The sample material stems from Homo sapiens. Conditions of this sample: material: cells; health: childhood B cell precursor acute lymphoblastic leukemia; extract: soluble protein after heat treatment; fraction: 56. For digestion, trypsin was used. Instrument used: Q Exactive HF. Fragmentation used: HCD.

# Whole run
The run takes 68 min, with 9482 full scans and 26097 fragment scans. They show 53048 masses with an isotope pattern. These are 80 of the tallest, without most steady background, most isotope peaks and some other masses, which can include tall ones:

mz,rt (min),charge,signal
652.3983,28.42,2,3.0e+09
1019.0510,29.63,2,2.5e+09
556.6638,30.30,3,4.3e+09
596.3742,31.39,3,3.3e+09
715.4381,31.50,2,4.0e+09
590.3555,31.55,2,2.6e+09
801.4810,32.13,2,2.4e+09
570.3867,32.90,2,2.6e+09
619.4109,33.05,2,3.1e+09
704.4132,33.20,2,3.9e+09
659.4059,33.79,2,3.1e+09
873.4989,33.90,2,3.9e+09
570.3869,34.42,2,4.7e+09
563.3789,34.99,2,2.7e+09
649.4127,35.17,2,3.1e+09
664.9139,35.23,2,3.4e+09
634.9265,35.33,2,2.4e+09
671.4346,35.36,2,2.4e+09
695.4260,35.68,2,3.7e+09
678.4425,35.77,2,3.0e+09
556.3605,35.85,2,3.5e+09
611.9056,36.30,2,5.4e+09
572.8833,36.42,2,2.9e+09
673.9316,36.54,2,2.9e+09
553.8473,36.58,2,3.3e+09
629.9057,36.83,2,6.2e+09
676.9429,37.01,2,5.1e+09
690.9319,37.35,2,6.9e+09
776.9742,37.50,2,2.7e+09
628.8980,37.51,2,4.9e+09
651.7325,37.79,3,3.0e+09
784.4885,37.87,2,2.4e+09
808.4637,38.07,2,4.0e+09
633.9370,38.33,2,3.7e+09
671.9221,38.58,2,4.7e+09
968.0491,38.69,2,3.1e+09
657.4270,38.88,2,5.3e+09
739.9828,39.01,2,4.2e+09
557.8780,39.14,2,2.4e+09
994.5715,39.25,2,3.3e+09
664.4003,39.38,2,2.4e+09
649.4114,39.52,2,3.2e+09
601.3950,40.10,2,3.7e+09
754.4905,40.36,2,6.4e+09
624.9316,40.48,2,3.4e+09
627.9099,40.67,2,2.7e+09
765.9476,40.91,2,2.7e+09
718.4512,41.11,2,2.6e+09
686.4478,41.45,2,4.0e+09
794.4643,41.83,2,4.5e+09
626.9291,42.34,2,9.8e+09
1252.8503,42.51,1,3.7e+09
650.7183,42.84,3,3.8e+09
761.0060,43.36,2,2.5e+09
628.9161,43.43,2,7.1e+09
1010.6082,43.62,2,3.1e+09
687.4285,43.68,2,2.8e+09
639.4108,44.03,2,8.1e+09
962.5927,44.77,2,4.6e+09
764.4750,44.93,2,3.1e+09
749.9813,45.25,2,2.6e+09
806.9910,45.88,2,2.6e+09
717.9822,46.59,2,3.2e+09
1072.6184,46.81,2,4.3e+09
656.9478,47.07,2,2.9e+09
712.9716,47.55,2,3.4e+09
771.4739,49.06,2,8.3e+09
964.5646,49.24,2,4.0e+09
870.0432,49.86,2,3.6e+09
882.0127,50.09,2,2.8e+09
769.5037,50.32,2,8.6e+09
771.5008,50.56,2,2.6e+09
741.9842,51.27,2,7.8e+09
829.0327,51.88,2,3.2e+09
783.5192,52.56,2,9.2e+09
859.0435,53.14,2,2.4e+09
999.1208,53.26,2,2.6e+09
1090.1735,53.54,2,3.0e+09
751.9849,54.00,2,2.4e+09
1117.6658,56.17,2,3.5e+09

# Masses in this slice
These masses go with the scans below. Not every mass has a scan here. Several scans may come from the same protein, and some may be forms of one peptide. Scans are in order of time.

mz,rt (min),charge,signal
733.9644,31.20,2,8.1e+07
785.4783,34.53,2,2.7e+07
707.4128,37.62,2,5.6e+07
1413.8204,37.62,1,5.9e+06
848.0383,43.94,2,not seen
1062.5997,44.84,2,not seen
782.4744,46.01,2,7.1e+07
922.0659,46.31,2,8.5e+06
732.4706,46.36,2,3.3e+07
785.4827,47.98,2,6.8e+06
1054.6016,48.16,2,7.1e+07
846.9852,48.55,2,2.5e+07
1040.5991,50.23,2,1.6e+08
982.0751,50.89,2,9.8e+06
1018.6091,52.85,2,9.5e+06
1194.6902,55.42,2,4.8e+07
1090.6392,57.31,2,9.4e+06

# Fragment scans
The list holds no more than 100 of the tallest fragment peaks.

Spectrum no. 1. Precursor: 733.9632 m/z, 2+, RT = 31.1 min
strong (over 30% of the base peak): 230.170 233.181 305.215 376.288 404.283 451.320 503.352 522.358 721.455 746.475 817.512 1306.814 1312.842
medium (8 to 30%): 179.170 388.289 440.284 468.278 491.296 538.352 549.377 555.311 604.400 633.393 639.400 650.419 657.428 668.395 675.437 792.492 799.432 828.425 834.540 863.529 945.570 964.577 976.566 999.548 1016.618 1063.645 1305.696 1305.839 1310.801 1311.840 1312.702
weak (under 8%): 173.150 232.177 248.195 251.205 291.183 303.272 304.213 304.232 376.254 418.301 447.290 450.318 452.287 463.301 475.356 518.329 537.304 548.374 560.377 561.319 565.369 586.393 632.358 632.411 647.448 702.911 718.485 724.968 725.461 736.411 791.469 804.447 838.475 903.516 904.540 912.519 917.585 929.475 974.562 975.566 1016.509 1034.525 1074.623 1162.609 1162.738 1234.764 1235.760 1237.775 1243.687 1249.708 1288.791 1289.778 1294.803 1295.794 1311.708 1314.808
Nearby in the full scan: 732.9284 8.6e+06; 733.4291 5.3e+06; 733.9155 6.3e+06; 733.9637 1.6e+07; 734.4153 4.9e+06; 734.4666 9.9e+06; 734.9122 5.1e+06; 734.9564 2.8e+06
Proposed peptide: (+304.21)-VVTAAAQAK(+304.21)
Estimated confidence: 0.99
Annotated peaks:
  305.215 cleaved tag
  376.288 a1
  404.283 b1
  451.320 y1
  475.356 a2
  503.352 b2
  522.358 y2
  586.393 b3-H2O
  604.400 b3
  632.411 y3-H2O
  633.393 y3-NH3
  650.419 y3
  657.428 b4-H2O
  675.437 b4
  721.455 y4
  746.475 b5
  792.492 y5
  817.512 b6
  863.529 y6
  945.570 b7
  964.577 y7
  1063.645 y8
Another precursor seems to contribute: (+304.21)-YSIC(+57.02)TSK(+304.21) (2+), giving y2 538.352, b2 555.311, y3 639.400, b3 668.395, y4 799.432, b4 828.425, y5 912.519, b5 929.475, y6 999.548, b6 1016.509

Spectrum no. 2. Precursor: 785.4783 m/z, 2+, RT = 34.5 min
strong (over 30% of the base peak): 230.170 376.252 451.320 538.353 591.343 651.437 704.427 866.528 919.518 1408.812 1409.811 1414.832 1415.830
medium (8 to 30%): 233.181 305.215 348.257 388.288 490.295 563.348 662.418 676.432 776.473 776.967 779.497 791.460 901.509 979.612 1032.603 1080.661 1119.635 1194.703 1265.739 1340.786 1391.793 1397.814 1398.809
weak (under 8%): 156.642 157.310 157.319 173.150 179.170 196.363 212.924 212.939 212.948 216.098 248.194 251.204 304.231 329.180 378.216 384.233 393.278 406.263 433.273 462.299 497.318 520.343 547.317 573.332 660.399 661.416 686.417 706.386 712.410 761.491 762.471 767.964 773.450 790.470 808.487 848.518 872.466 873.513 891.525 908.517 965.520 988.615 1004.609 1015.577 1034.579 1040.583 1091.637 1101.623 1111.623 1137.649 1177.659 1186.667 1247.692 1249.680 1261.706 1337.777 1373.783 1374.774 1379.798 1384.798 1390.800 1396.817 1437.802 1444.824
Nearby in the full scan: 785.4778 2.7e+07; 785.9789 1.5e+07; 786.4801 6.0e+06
Proposed peptide: (+304.21)-ANTLSQLSK(+304.21)
Estimated confidence: 0.99
Annotated peaks:
  216.098 int(NT)
  305.215 cleaved tag
  329.180 int(NTL)
  348.257 a1
  376.252 b1
  451.320 y1
  462.299 a2
  490.295 b2
  520.343 y2-H2O
  538.353 y2
  563.348 a3
  573.332 b3-H2O
  591.343 b3
  651.437 y3
  676.432 a4
  686.417 b4-H2O
  704.427 b4
  761.491 y4-H2O
  762.471 y4-NH3
  773.450 b5-H2O
  776.473 prec-H2O^2
  776.967 prec-NH3^2
  779.497 y4
  791.460 b5
  848.518 y5-H2O
  866.528 y5
  891.525 a6
  901.509 b6-H2O
  919.518 b6
  979.612 y6
  1004.609 a7
  1015.577 b7-NH3
  1032.603 b7
  1080.661 y7
  1091.637 a8
  1101.623 b8-H2O
  1119.635 b8
  1194.703 y8

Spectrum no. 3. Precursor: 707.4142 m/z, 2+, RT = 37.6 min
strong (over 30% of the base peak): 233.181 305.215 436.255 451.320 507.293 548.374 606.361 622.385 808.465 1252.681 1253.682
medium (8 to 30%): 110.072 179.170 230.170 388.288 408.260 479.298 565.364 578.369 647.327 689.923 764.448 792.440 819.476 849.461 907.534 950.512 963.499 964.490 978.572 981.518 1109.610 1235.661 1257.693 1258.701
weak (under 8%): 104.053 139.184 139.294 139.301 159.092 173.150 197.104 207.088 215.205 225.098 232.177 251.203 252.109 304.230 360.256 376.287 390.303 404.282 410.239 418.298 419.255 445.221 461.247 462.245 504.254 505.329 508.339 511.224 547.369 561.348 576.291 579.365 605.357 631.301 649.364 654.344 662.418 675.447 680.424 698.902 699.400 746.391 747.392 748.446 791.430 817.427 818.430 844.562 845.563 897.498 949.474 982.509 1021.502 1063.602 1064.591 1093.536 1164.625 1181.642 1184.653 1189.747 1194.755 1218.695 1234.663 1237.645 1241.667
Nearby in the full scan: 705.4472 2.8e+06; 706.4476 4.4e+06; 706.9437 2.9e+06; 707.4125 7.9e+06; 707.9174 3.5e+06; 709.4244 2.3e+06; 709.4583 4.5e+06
Proposed peptide: (+304.21)-MAVWGNK(+304.21)
Estimated confidence: 0.99
Annotated peaks:
  104.053 immonium M
  159.092 immonium W
  305.215 cleaved tag
  408.260 a1
  436.255 b1
  451.320 y1
  479.298 a2
  507.293 b2
  565.364 y2
  578.369 a3
  605.357 y3-NH3
  606.361 b3
  622.385 y3
  698.902 prec-NH3^2
  699.400 prec-NH3^2 iso1
  764.448 a4
  792.440 b4
  808.465 y4
  849.461 b5
  907.534 y5
  963.499 b6
  978.572 y6

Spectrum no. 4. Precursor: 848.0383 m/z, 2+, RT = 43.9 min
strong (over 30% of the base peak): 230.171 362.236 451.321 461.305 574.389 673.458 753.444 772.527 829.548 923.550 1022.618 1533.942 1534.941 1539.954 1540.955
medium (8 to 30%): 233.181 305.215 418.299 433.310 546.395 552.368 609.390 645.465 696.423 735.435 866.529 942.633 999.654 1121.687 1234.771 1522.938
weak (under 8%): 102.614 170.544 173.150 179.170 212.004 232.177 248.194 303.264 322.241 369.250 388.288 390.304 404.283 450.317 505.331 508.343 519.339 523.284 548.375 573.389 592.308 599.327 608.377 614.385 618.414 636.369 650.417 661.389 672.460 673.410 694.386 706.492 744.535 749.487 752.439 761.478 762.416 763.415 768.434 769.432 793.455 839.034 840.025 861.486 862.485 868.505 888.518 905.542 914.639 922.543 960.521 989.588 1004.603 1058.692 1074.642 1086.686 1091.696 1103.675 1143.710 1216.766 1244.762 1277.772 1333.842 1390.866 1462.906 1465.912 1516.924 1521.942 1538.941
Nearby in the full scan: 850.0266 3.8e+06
Proposed peptide: (+304.21)-GVLVVGIGSGTK(+304.21)
Estimated confidence: 0.99
Annotated peaks:
  305.215 cleaved tag
  362.236 b1
  369.250 int(LVVG)
  433.310 a2
  451.321 y1
  461.305 b2
  546.395 a3
  552.368 y2
  574.389 b3
  609.390 y3
  645.465 a4
  673.458 b4
  696.423 y4
  735.435 y5-H2O
  744.535 a5
  753.444 y5
  772.527 b5
  829.548 b6
  839.034 prec-H2O^2
  866.529 y6
  905.542 y7-H2O
  914.639 a7
  923.550 y7
  942.633 b7
  999.654 b8
  1004.603 y8-H2O
  1022.618 y8
  1058.692 a9
  1086.686 b9
  1103.675 y9-H2O
  1121.687 y9
  1143.710 b10
  1216.766 y10-H2O
  1234.771 y10
  1244.762 b11
  1333.842 y11

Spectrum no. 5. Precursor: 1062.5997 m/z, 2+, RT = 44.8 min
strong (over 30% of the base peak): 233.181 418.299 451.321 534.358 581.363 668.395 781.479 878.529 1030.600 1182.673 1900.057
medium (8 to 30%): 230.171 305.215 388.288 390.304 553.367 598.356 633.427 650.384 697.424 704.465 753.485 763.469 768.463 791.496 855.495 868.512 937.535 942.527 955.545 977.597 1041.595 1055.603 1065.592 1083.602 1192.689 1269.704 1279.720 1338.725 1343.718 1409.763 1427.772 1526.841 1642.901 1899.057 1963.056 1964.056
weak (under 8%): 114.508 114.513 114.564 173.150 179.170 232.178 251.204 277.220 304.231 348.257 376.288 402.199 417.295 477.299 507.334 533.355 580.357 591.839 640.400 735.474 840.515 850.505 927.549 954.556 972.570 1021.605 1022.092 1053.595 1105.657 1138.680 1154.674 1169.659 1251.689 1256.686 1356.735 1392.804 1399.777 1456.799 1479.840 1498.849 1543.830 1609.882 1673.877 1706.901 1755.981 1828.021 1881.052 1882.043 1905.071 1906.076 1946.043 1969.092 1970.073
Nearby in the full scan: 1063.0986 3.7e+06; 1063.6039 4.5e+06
Proposed peptide: (+304.21)-LYSISSQVSSAVM(+15.99)K(+304.21)
Estimated confidence: 0.99
Annotated peaks:
  305.215 cleaved tag
  390.304 a1
  402.199 int(SSQV)
  418.299 b1
  451.321 y1
  534.358 y2-CH4SO
  553.367 a2
  581.363 b2
  598.356 y2
  633.427 y3-CH4SO
  640.400 a3
  650.384 b3-H2O
  668.395 b3
  697.424 y3
  704.465 y4-CH4SO
  753.485 a4
  763.469 b4-H2O
  768.463 y4
  781.479 b4
  791.496 y5-CH4SO
  840.515 a5
  850.505 b5-H2O
  855.495 y5
  868.512 b5
  878.529 y6-CH4SO
  927.549 a6
  937.535 b6-H2O
  942.527 y6
  955.545 b6
  977.597 y7-CH4SO
  1030.600 prec-CH4SO^2
  1041.595 y7
  1053.595 prec-H2O^2
  1055.603 a7
  1065.592 b7-H2O
  1083.602 b7
  1105.657 y8-CH4SO
  1154.674 a8
  1169.659 y8
  1182.673 b8
  1192.689 y9-CH4SO
  1251.689 b9-H2O
  1256.686 y9
  1269.704 b9
  1279.720 y10-CH4SO
  1338.725 b10-H2O
  1343.718 y10
  1356.735 b10
  1392.804 y11-CH4SO
  1399.777 a11
  1409.763 b11-H2O
  1427.772 b11
  1456.799 y11
  1479.840 y12-CH4SO
  1498.849 a12
  1526.841 b12
  1543.830 y12
  1609.882 b13-CH4SO
  1642.901 y13-CH4SO
  1673.877 b13
  1706.901 y13

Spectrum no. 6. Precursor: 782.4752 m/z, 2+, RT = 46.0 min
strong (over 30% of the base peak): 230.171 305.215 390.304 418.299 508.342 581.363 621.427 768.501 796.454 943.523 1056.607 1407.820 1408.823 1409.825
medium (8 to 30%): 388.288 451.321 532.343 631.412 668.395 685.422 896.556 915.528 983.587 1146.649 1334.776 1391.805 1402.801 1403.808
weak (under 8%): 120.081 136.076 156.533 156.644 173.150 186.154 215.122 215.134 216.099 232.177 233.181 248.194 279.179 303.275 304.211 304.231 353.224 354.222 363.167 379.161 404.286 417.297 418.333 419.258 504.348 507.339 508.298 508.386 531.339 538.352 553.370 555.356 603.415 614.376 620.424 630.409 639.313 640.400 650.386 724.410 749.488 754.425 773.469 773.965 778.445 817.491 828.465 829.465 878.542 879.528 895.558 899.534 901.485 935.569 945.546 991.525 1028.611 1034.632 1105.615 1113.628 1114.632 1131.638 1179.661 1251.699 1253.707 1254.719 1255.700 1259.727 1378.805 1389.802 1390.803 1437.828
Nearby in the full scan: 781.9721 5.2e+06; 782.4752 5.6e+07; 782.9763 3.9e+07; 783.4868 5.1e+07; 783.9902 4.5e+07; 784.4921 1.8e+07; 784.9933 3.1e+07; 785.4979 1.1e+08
Proposed peptide: (+304.21)-LYSQFLGK(+304.21)
Estimated confidence: 0.99
Annotated peaks:
  120.081 immonium F
  136.076 immonium Y
  216.099 int(SQ)
  305.215 cleaved tag
  363.167 int(SQF)
  379.161 int(YSQ)
  390.304 a1
  418.299 b1
  451.321 y1
  508.342 y2
  553.370 a2
  581.363 b2
  603.415 y3-H2O
  621.427 y3
  640.400 a3
  650.386 b3-H2O
  668.395 b3
  768.501 y4
  773.469 prec-H2O^2
  773.965 prec-NH3^2
  778.445 b4-H2O
  796.454 b4
  879.528 y5-NH3
  896.556 y5
  915.528 a5
  943.523 b5
  983.587 y6
  1028.611 a6
  1056.607 b6
  1113.628 b7
  1114.632 b7 iso1
  1146.649 y7

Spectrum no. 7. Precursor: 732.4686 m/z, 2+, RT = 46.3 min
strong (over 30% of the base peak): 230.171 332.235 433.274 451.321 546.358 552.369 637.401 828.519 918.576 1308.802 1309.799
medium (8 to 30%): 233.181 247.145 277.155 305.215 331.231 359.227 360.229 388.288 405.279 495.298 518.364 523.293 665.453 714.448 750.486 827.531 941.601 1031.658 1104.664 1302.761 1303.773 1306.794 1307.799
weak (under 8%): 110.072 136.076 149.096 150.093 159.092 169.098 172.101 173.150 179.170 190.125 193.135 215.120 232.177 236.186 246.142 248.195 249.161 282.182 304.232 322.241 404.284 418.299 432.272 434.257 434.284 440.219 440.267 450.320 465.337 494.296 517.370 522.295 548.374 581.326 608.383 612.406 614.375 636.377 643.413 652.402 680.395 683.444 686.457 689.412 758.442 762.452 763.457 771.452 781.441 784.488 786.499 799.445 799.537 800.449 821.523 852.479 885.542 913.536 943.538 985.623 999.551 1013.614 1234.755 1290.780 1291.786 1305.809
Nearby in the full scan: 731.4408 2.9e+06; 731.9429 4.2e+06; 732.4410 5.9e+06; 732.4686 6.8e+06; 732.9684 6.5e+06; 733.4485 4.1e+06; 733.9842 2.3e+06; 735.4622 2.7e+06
Proposed peptide: (+304.21)-QLPALWK(+304.21)
Estimated confidence: 0.99
Annotated peaks:
  159.092 immonium W
  282.182 int(LPA)
  305.215 cleaved tag
  405.279 a1
  433.274 b1
  451.321 y1
  518.364 a2
  546.358 b2
  637.401 y2
  643.413 b3
  686.457 a4
  714.448 b4
  750.486 y3
  799.537 a5
  821.523 y4
  827.531 b5
  918.576 y5
  985.623 a6
  1013.614 b6
  1031.658 y6

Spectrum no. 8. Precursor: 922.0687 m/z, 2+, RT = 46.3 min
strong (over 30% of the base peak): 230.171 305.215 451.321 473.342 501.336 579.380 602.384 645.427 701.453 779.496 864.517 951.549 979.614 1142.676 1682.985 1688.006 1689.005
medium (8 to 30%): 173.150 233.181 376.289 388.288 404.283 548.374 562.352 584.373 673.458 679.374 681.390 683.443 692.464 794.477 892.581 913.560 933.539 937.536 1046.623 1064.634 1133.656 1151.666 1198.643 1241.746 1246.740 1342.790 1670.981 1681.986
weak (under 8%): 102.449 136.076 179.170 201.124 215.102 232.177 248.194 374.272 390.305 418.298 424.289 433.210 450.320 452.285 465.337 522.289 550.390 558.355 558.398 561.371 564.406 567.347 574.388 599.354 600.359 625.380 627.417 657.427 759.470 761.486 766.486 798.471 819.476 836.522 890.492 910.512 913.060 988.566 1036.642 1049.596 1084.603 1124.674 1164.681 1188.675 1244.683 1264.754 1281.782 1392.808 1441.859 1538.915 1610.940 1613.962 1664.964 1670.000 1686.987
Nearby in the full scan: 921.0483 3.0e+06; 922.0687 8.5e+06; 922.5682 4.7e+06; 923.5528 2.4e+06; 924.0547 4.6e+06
Proposed peptide: (+304.21)-PVTVYSISLQK(+304.21)
Estimated confidence: 0.99
Annotated peaks:
  136.076 immonium Y
  201.124 int(VT)
  305.215 cleaved tag
  374.272 a1
  451.321 y1
  473.342 a2
  501.336 b2
  561.371 y2-H2O
  562.352 y2-NH3
  574.388 a3
  579.380 y2
  584.373 b3-H2O
  602.384 b3
  673.458 a4
  683.443 b4-H2O
  692.464 y3
  701.453 b4
  761.486 y4-H2O
  779.496 y4
  836.522 a5
  864.517 b5
  892.581 y5
  913.060 prec-H2O^2
  913.560 prec-NH3^2
  933.539 b6-H2O
  951.549 b6
  979.614 y6
  1036.642 a7
  1046.623 b7-H2O
  1064.634 b7
  1124.674 y7-H2O
  1133.656 b8-H2O
  1142.676 y7
  1151.666 b8
  1241.746 y8
  1246.740 b9-H2O
  1264.754 b9
  1342.790 y9
  1392.808 b10
  1441.859 y10

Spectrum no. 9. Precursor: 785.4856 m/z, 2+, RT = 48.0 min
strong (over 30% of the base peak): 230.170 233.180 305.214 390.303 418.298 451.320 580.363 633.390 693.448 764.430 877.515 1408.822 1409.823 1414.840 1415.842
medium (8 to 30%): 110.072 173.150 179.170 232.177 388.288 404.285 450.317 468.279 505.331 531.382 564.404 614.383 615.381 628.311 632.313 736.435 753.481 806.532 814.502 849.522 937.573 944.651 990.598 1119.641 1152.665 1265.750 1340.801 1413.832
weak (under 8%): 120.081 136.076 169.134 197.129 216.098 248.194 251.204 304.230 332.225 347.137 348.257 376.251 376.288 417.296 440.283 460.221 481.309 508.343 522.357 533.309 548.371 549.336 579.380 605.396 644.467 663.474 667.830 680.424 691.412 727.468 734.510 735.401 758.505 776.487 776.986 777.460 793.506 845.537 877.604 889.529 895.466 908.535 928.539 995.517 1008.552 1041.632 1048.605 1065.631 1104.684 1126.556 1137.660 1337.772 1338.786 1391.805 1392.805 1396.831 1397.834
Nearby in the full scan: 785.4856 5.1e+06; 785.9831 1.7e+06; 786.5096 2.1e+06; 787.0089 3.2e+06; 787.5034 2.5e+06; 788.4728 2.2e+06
Proposed peptide: unknown

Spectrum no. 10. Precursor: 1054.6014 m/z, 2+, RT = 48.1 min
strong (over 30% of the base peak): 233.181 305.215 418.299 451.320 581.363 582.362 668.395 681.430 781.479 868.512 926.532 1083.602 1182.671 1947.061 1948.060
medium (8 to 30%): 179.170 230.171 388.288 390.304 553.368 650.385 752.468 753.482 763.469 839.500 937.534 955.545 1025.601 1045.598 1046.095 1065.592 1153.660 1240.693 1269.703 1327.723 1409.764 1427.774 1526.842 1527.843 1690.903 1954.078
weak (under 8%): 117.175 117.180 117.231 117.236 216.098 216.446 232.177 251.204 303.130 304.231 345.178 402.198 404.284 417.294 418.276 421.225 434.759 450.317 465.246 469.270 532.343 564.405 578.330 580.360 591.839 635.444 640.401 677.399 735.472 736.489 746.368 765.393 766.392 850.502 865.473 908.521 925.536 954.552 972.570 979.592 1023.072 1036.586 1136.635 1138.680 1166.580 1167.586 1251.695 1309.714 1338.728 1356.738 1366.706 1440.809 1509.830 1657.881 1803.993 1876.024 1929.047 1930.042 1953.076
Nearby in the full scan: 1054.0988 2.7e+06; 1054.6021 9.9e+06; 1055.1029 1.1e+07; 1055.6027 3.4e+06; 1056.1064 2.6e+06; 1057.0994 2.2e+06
Against scan 5, this peptide measures about 16.00 Da lighter. Recurring here: that scan's b6, b7, b8, b9, b10, b11, b12 and y1. Moved by the same mass: that scan's b13 to 1657.881, y2 to 582.362, y3 to 681.430, y4 to 752.468, y5 to 839.500.
Proposed peptide: (+304.21)-LYSISSQVSSAVMK(+304.21)
Estimated confidence: 0.99
Annotated peaks:
  216.098 int(SQ)
  303.130 int(SSQ)
  305.215 cleaved tag
  345.178 int(VSSA)
  390.304 a1
  402.198 int(SSQV)
  418.299 b1
  451.320 y1
  553.368 a2
  581.363 b2
  582.362 y2
  640.401 a3
  650.385 b3-H2O
  668.395 b3
  681.430 y3
  752.468 y4
  753.482 a4
  763.469 b4-H2O
  781.479 b4
  839.500 y5
  850.502 b5-H2O
  868.512 b5
  908.521 y6-H2O
  926.532 y6
  937.534 b6-H2O
  955.545 b6
  1025.601 y7
  1045.598 prec-H2O^2
  1046.095 prec-NH3^2
  1065.592 b7-H2O
  1083.602 b7
  1136.635 y8-NH3
  1153.660 y8
  1182.671 b8
  1240.693 y9
  1251.695 b9-H2O
  1269.703 b9
  1309.714 y10-H2O
  1327.723 y10
  1338.728 b10-H2O
  1356.738 b10
  1409.764 b11-H2O
  1427.774 b11
  1440.809 y11
  1526.842 b12
  1527.843 y12
  1657.881 b13
  1690.903 y13

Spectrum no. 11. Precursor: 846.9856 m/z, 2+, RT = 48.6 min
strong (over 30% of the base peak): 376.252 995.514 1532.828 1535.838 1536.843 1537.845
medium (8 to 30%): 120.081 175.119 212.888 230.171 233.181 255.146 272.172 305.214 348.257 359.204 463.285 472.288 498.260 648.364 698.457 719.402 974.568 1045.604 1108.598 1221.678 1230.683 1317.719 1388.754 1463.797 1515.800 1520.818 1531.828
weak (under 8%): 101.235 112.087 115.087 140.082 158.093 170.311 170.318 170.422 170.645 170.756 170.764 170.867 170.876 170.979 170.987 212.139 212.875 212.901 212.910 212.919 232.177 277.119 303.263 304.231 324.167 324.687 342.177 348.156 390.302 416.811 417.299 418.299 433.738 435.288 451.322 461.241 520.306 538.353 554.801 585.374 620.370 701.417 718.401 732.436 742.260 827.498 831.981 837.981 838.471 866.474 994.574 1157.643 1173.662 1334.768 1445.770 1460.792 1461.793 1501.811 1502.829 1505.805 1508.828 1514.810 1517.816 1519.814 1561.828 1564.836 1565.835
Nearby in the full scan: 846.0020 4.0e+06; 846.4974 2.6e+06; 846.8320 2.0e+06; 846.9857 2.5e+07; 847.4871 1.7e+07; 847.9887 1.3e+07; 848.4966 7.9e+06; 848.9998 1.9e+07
Proposed peptide: (+304.21)-ASGQAFELILSPR
Estimated confidence: 0.99
Annotated peaks:
  112.087 immonium R-NH3
  120.081 immonium F
  158.093 y1-NH3
  175.119 y1
  255.146 y2-NH3
  272.172 y2
  305.214 cleaved tag
  342.177 y3-NH3
  348.156 int(AFE)
  348.257 a1
  359.204 y3
  376.252 b1
  435.288 a2
  461.241 int(AFEL)
  463.285 b2
  472.288 y4
  520.306 b3
  585.374 y5
  620.370 a4
  648.364 b4
  698.457 y6
  719.402 b5
  827.498 y7
  837.981 prec-H2O^2
  838.471 prec-NH3^2
  866.474 b6
  974.568 y8
  995.514 b7
  1045.604 y9
  1108.598 b8
  1173.662 y10
  1221.678 b9
  1230.683 y11
  1317.719 y12
  1334.768 b10
  1501.811 b12-NH3

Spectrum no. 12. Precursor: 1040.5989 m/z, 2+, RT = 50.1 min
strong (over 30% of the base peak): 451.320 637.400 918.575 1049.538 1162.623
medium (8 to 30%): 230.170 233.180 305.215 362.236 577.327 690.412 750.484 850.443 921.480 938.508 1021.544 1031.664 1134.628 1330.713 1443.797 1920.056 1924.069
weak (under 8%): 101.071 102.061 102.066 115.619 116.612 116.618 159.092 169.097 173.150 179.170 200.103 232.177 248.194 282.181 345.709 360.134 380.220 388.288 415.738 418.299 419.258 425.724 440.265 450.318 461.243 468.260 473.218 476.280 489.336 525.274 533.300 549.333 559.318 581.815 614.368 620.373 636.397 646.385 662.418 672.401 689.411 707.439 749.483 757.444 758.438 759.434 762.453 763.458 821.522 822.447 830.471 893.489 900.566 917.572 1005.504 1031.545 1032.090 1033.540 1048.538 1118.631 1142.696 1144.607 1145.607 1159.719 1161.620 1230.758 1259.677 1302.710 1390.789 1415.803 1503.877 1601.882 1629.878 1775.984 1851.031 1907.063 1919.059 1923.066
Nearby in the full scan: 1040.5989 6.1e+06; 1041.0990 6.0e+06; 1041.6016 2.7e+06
Relative to scan 7, the neutral mass is about 616.26 Da heavier. The peaks in common include scan 7's y1, y2, y3, y4, y5 and y6. Moved by the same mass: scan 7's b1 to 1049.538 (b8 here), b2 to 1162.623 (b9 here), b3 to 1259.677 (b10 here), b4 to 1330.713 (b11 here), b5 to 1443.797 (b12 here).
Proposed peptide: (+304.21)-GGGTLC(+57.02)AQLPALWK(+304.21)
Estimated confidence: 0.99
Annotated peaks:
  101.071 immonium Q
  159.092 immonium W
  169.097 int(PA)
  200.103 int(AQ)
  282.181 int(LPA)
  305.215 cleaved tag
  360.134 int(C(+57.02)AQ)
  362.236 b1
  419.258 b2
  451.320 y1
  468.260 int(PALW)
  473.218 int(LC(+57.02)AQ)
  476.280 b3
  549.333 a4
  559.318 b4-H2O
  577.327 b4
  620.373 y2-NH3
  637.400 y2
  662.418 a5
  672.401 b5-H2O
  690.412 b5
  750.484 y3
  821.522 y4
  822.447 a6
  850.443 b6
  893.489 a7
  918.575 y5
  921.480 b7
  1021.544 a8
  1031.664 y6
  1032.090 prec-NH3^2
  1049.538 b8
  1134.628 a9
  1142.696 y7-NH3
  1144.607 b9-H2O
  1145.607 b9-NH3
  1159.719 y7
  1162.623 b9
  1230.758 y8
  1259.677 b10
  1302.710 a11
  1330.713 b11
  1390.789 y9
  1415.803 a12
  1443.797 b12
  1503.877 y10
  1601.882 a13
  1629.878 b13

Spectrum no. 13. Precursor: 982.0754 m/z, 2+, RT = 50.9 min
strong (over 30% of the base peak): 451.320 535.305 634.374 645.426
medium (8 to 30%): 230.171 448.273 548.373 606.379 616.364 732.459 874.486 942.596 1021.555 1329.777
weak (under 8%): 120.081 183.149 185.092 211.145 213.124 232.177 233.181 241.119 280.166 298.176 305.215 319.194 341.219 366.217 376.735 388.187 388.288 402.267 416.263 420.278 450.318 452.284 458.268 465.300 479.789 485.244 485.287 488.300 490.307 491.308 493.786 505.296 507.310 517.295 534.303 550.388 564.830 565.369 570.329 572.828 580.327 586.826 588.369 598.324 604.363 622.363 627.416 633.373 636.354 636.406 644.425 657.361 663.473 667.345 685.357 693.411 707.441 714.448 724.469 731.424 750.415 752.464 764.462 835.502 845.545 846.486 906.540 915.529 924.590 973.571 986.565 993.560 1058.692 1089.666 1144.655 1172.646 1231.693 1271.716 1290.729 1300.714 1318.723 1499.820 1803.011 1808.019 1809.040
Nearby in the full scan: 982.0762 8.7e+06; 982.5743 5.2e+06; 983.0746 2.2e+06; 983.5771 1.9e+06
Proposed peptide: (+304.21)-E(+14.02)SVPE(+14.02)FPLSPPK(+304.21)
Estimated confidence: 0.90
Annotated peaks:
  120.081 immonium F
  183.149 int(PL-CO)
  185.092 int(SP)
  211.145 int(PL)
  213.124 int(PE(+14.02)-CO)
  241.119 int(PE(+14.02))
  280.166 int(PLS-H2O)
  298.176 int(PLS)
  305.215 cleaved tag
  388.187 int(PE(+14.02)F)
  420.278 a1
  448.273 b1
  451.320 y1
  507.310 a2
  517.295 b2-H2O
  535.305 b2
  548.373 y2
  598.324 int(PE(+14.02)FPL)
  606.379 a3
  616.364 b3-H2O
  627.416 y3-H2O
  634.374 b3
  645.426 y3
  685.357 int(PE(+14.02)FPLS)
  714.448 y4-H2O
  731.424 b4
  732.459 y4
  845.545 y5
  846.486 a5
  874.486 b5
  924.590 y6-H2O
  942.596 y6
  973.571 prec-NH3^2
  993.560 a6
  1021.555 b6
  1089.666 y7
  1231.693 b8
  1290.729 a9
  1300.714 b9-H2O
  1318.723 b9
  1329.777 y9

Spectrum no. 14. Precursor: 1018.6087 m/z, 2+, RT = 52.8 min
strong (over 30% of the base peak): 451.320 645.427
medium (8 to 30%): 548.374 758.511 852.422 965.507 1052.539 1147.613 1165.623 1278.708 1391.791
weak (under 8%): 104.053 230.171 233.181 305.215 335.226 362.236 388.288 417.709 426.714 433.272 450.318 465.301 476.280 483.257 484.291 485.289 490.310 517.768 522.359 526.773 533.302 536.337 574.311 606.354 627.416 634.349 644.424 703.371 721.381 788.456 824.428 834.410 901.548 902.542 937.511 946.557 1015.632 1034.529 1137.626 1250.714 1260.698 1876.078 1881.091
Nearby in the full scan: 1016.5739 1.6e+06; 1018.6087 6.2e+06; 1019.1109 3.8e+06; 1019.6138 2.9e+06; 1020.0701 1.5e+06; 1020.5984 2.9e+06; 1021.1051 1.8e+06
Proposed peptide: (+304.21)-GNGTSMISLIIPPK(+304.21)
Estimated confidence: 0.99
Annotated peaks:
  104.053 immonium M
  305.215 cleaved tag
  362.236 b1
  451.320 y1
  476.280 b2
  533.302 b3
  548.374 y2
  606.354 a4
  627.416 y3-H2O
  634.349 b4
  645.427 y3
  703.371 b5-H2O
  721.381 b5
  758.511 y4
  824.428 a6
  834.410 b6-H2O
  852.422 b6
  937.511 a7
  965.507 b7
  1034.529 b8-H2O
  1052.539 b8
  1137.626 a9
  1147.613 b9-H2O
  1165.623 b9
  1250.714 a10
  1260.698 b10-H2O
  1278.708 b10
  1391.791 b11

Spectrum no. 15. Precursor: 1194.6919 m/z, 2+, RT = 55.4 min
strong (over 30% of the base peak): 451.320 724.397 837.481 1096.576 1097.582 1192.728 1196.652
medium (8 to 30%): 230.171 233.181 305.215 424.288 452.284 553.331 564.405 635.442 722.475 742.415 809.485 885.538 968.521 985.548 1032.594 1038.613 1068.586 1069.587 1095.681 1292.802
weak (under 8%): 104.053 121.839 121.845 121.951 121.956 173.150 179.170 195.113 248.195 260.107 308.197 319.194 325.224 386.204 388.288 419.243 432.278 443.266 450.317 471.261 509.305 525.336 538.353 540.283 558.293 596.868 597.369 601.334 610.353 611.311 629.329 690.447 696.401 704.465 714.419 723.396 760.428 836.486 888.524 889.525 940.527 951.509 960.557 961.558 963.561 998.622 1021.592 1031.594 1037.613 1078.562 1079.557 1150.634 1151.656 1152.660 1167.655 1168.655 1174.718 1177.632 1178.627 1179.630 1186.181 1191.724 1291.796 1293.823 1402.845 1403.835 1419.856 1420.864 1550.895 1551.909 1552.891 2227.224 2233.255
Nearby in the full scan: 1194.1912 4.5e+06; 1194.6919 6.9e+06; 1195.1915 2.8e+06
Proposed peptide: (+304.21)-FTGNIMQVPPLYSALK(+304.21) via the M+1 peak
Estimated confidence: 0.99
Annotated peaks:
  104.053 immonium M
  195.113 int(PP)
  260.107 int(MQ)
  305.215 cleaved tag
  308.197 int(PPL)
  386.204 int(TGNI)
  424.288 a1
  451.320 y1
  452.284 b1
  471.261 int(PPLY)
  525.336 a2
  553.331 b2
  558.293 int(PPLYS)
  564.405 y2
  596.868 y8^2
  597.369 y8^2 iso1
  610.353 b3
  629.329 int(PPLYSA)
  635.442 y3
  696.401 a4
  704.465 y4-H2O
  722.475 y4
  724.397 b4
  809.485 a5
  837.481 b5
  885.538 y5
  940.527 a6
  968.521 b6
  998.622 y6
  1068.586 a7
  1069.587 a7 iso1
  1078.562 b7-H2O
  1079.557 b7-NH3
  1095.681 y7
  1096.576 b7
  1097.582 b7 iso1
  1174.718 y8-H2O
  1177.632 b8-H2O
  1178.627 b8-NH3
  1179.630 b8-NH3 iso1
  1192.728 y8
  1291.796 y9
  1292.802 y9 iso1
  1419.856 y10
  1420.864 y10 iso1
  1550.895 y11
  1551.909 y11 iso1

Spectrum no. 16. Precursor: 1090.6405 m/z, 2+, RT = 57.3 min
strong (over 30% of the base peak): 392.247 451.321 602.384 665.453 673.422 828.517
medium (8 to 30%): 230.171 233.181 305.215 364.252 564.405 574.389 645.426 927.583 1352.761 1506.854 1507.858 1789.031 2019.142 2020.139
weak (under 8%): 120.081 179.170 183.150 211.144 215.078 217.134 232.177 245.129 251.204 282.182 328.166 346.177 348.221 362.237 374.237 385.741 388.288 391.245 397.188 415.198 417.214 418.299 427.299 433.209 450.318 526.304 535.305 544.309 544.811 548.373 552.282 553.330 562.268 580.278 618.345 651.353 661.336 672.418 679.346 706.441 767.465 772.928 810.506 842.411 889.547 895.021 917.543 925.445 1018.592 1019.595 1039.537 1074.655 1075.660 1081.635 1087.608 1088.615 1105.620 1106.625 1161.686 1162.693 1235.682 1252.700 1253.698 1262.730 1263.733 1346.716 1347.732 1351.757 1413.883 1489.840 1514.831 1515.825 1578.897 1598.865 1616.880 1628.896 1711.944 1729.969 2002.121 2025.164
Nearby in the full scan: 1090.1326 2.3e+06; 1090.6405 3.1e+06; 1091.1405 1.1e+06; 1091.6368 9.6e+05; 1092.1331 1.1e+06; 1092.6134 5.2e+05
Proposed peptide: (+304.21)-SPLAPFTSFVYTIK(+304.21) via the M+1 peak
Estimated confidence: 0.99
Annotated peaks:
  120.081 immonium F
  183.150 int(PL-CO)
  211.144 int(PL)
  217.134 int(PF-CO)
  245.129 int(PF)
  282.182 int(PLA)
  305.215 cleaved tag
  328.166 int(PFT-H2O)
  346.177 int(PFT)
  364.252 a1
  392.247 b1
  417.214 int(APFT)
  433.209 int(PFTS)
  451.321 y1
  526.304 int(PLAPF)
  564.405 y2
  574.389 a3
  580.278 int(PFTSF)
  602.384 b3
  645.426 a4
  665.453 y3
  673.422 b4
  679.346 int(PFTSFV)
  810.506 y4-H2O
  828.517 y4
  889.547 a6
  917.543 b6
  927.583 y5
  1018.592 b7
  1019.595 b7 iso1
  1074.655 y6
  1075.660 y6 iso1
  1081.635 prec-NH3^2
  1087.608 b8-H2O
  1088.615 b8-H2O iso1
  1105.620 b8
  1106.625 b8 iso1
  1161.686 y7
  1162.693 y7 iso1
  1252.700 b9
  1253.698 b9 iso1
  1262.730 y8
  1263.733 y8 iso1
  1351.757 b10
  1352.761 b10 iso1
  1489.840 y10-NH3
  1506.854 y10
  1507.858 y10 iso1
  1514.831 b11
  1515.825 b11 iso1

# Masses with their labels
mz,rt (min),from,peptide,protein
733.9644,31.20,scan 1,(+304.21)-VVTAAAQAK(+304.21),TCOF1
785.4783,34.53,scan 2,(+304.21)-ANTLSQLSK(+304.21),IQGAP2
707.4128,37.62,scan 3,(+304.21)-MAVWGNK(+304.21),GSTM2 (or a close relative)
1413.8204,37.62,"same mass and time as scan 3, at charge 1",(+304.21)-MAVWGNK(+304.21),GSTM2 (or a close relative)
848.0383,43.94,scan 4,(+304.21)-GVLVVGIGSGTK(+304.21),TRUB1
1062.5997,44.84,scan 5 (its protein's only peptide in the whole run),(+304.21)-LYSISSQVSSAVM(+15.99)K(+304.21),IL16 (rests on one peptide)
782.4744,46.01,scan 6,(+304.21)-LYSQFLGK(+304.21),GSTM2
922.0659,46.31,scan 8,(+304.21)-PVTVYSISLQK(+304.21),TRUB1
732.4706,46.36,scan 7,(+304.21)-QLPALWK(+304.21),DNASE2
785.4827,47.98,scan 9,not assigned,-
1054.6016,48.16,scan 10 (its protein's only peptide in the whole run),(+304.21)-LYSISSQVSSAVMK(+304.21),IL16 (rests on one peptide)
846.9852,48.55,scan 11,(+304.21)-ASGQAFELILSPR,STMN1
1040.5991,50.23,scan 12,(+304.21)-GGGTLC(+57.02)AQLPALWK(+304.21),DNASE2
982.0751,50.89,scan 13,(+304.21)-E(+14.02)SVPE(+14.02)FPLSPPK(+304.21),STMN1
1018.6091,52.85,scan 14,(+304.21)-GNGTSMISLIIPPK(+304.21),ETF1
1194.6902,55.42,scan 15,(+304.21)-FTGNIMQVPPLYSALK(+304.21) via the M+1 peak,TRUB1
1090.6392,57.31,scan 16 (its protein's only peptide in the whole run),(+304.21)-SPLAPFTSFVYTIK(+304.21) via the M+1 peak,RAD51B (rests on one peptide)

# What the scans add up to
- Scans 3 and 6: 2 peptides of Glutathione S-transferase Mu 2 (GSTM2, P28161). These scans cover residues 137-144 and 212-218 of its 218 residues. 1 of the peptides could also come from a close relative.
- Scans 4, 8 and 15: 3 peptides of Pseudouridylate synthase TRUB1 (TRUB1, Q8WWH5). These scans cover residues 126-137, 189-204 and 227-237 of its 349 residues.
- Scans 7 and 12: 2 peptides of Deoxyribonuclease-2-alpha (DNASE2, O00115). These scans cover residues 322-335 of its 360 residues.
- Scans 11 and 13: 2 peptides of Stathmin (STMN1, P16949). These scans cover residues 15-27 and 30-41 of its 149 residues.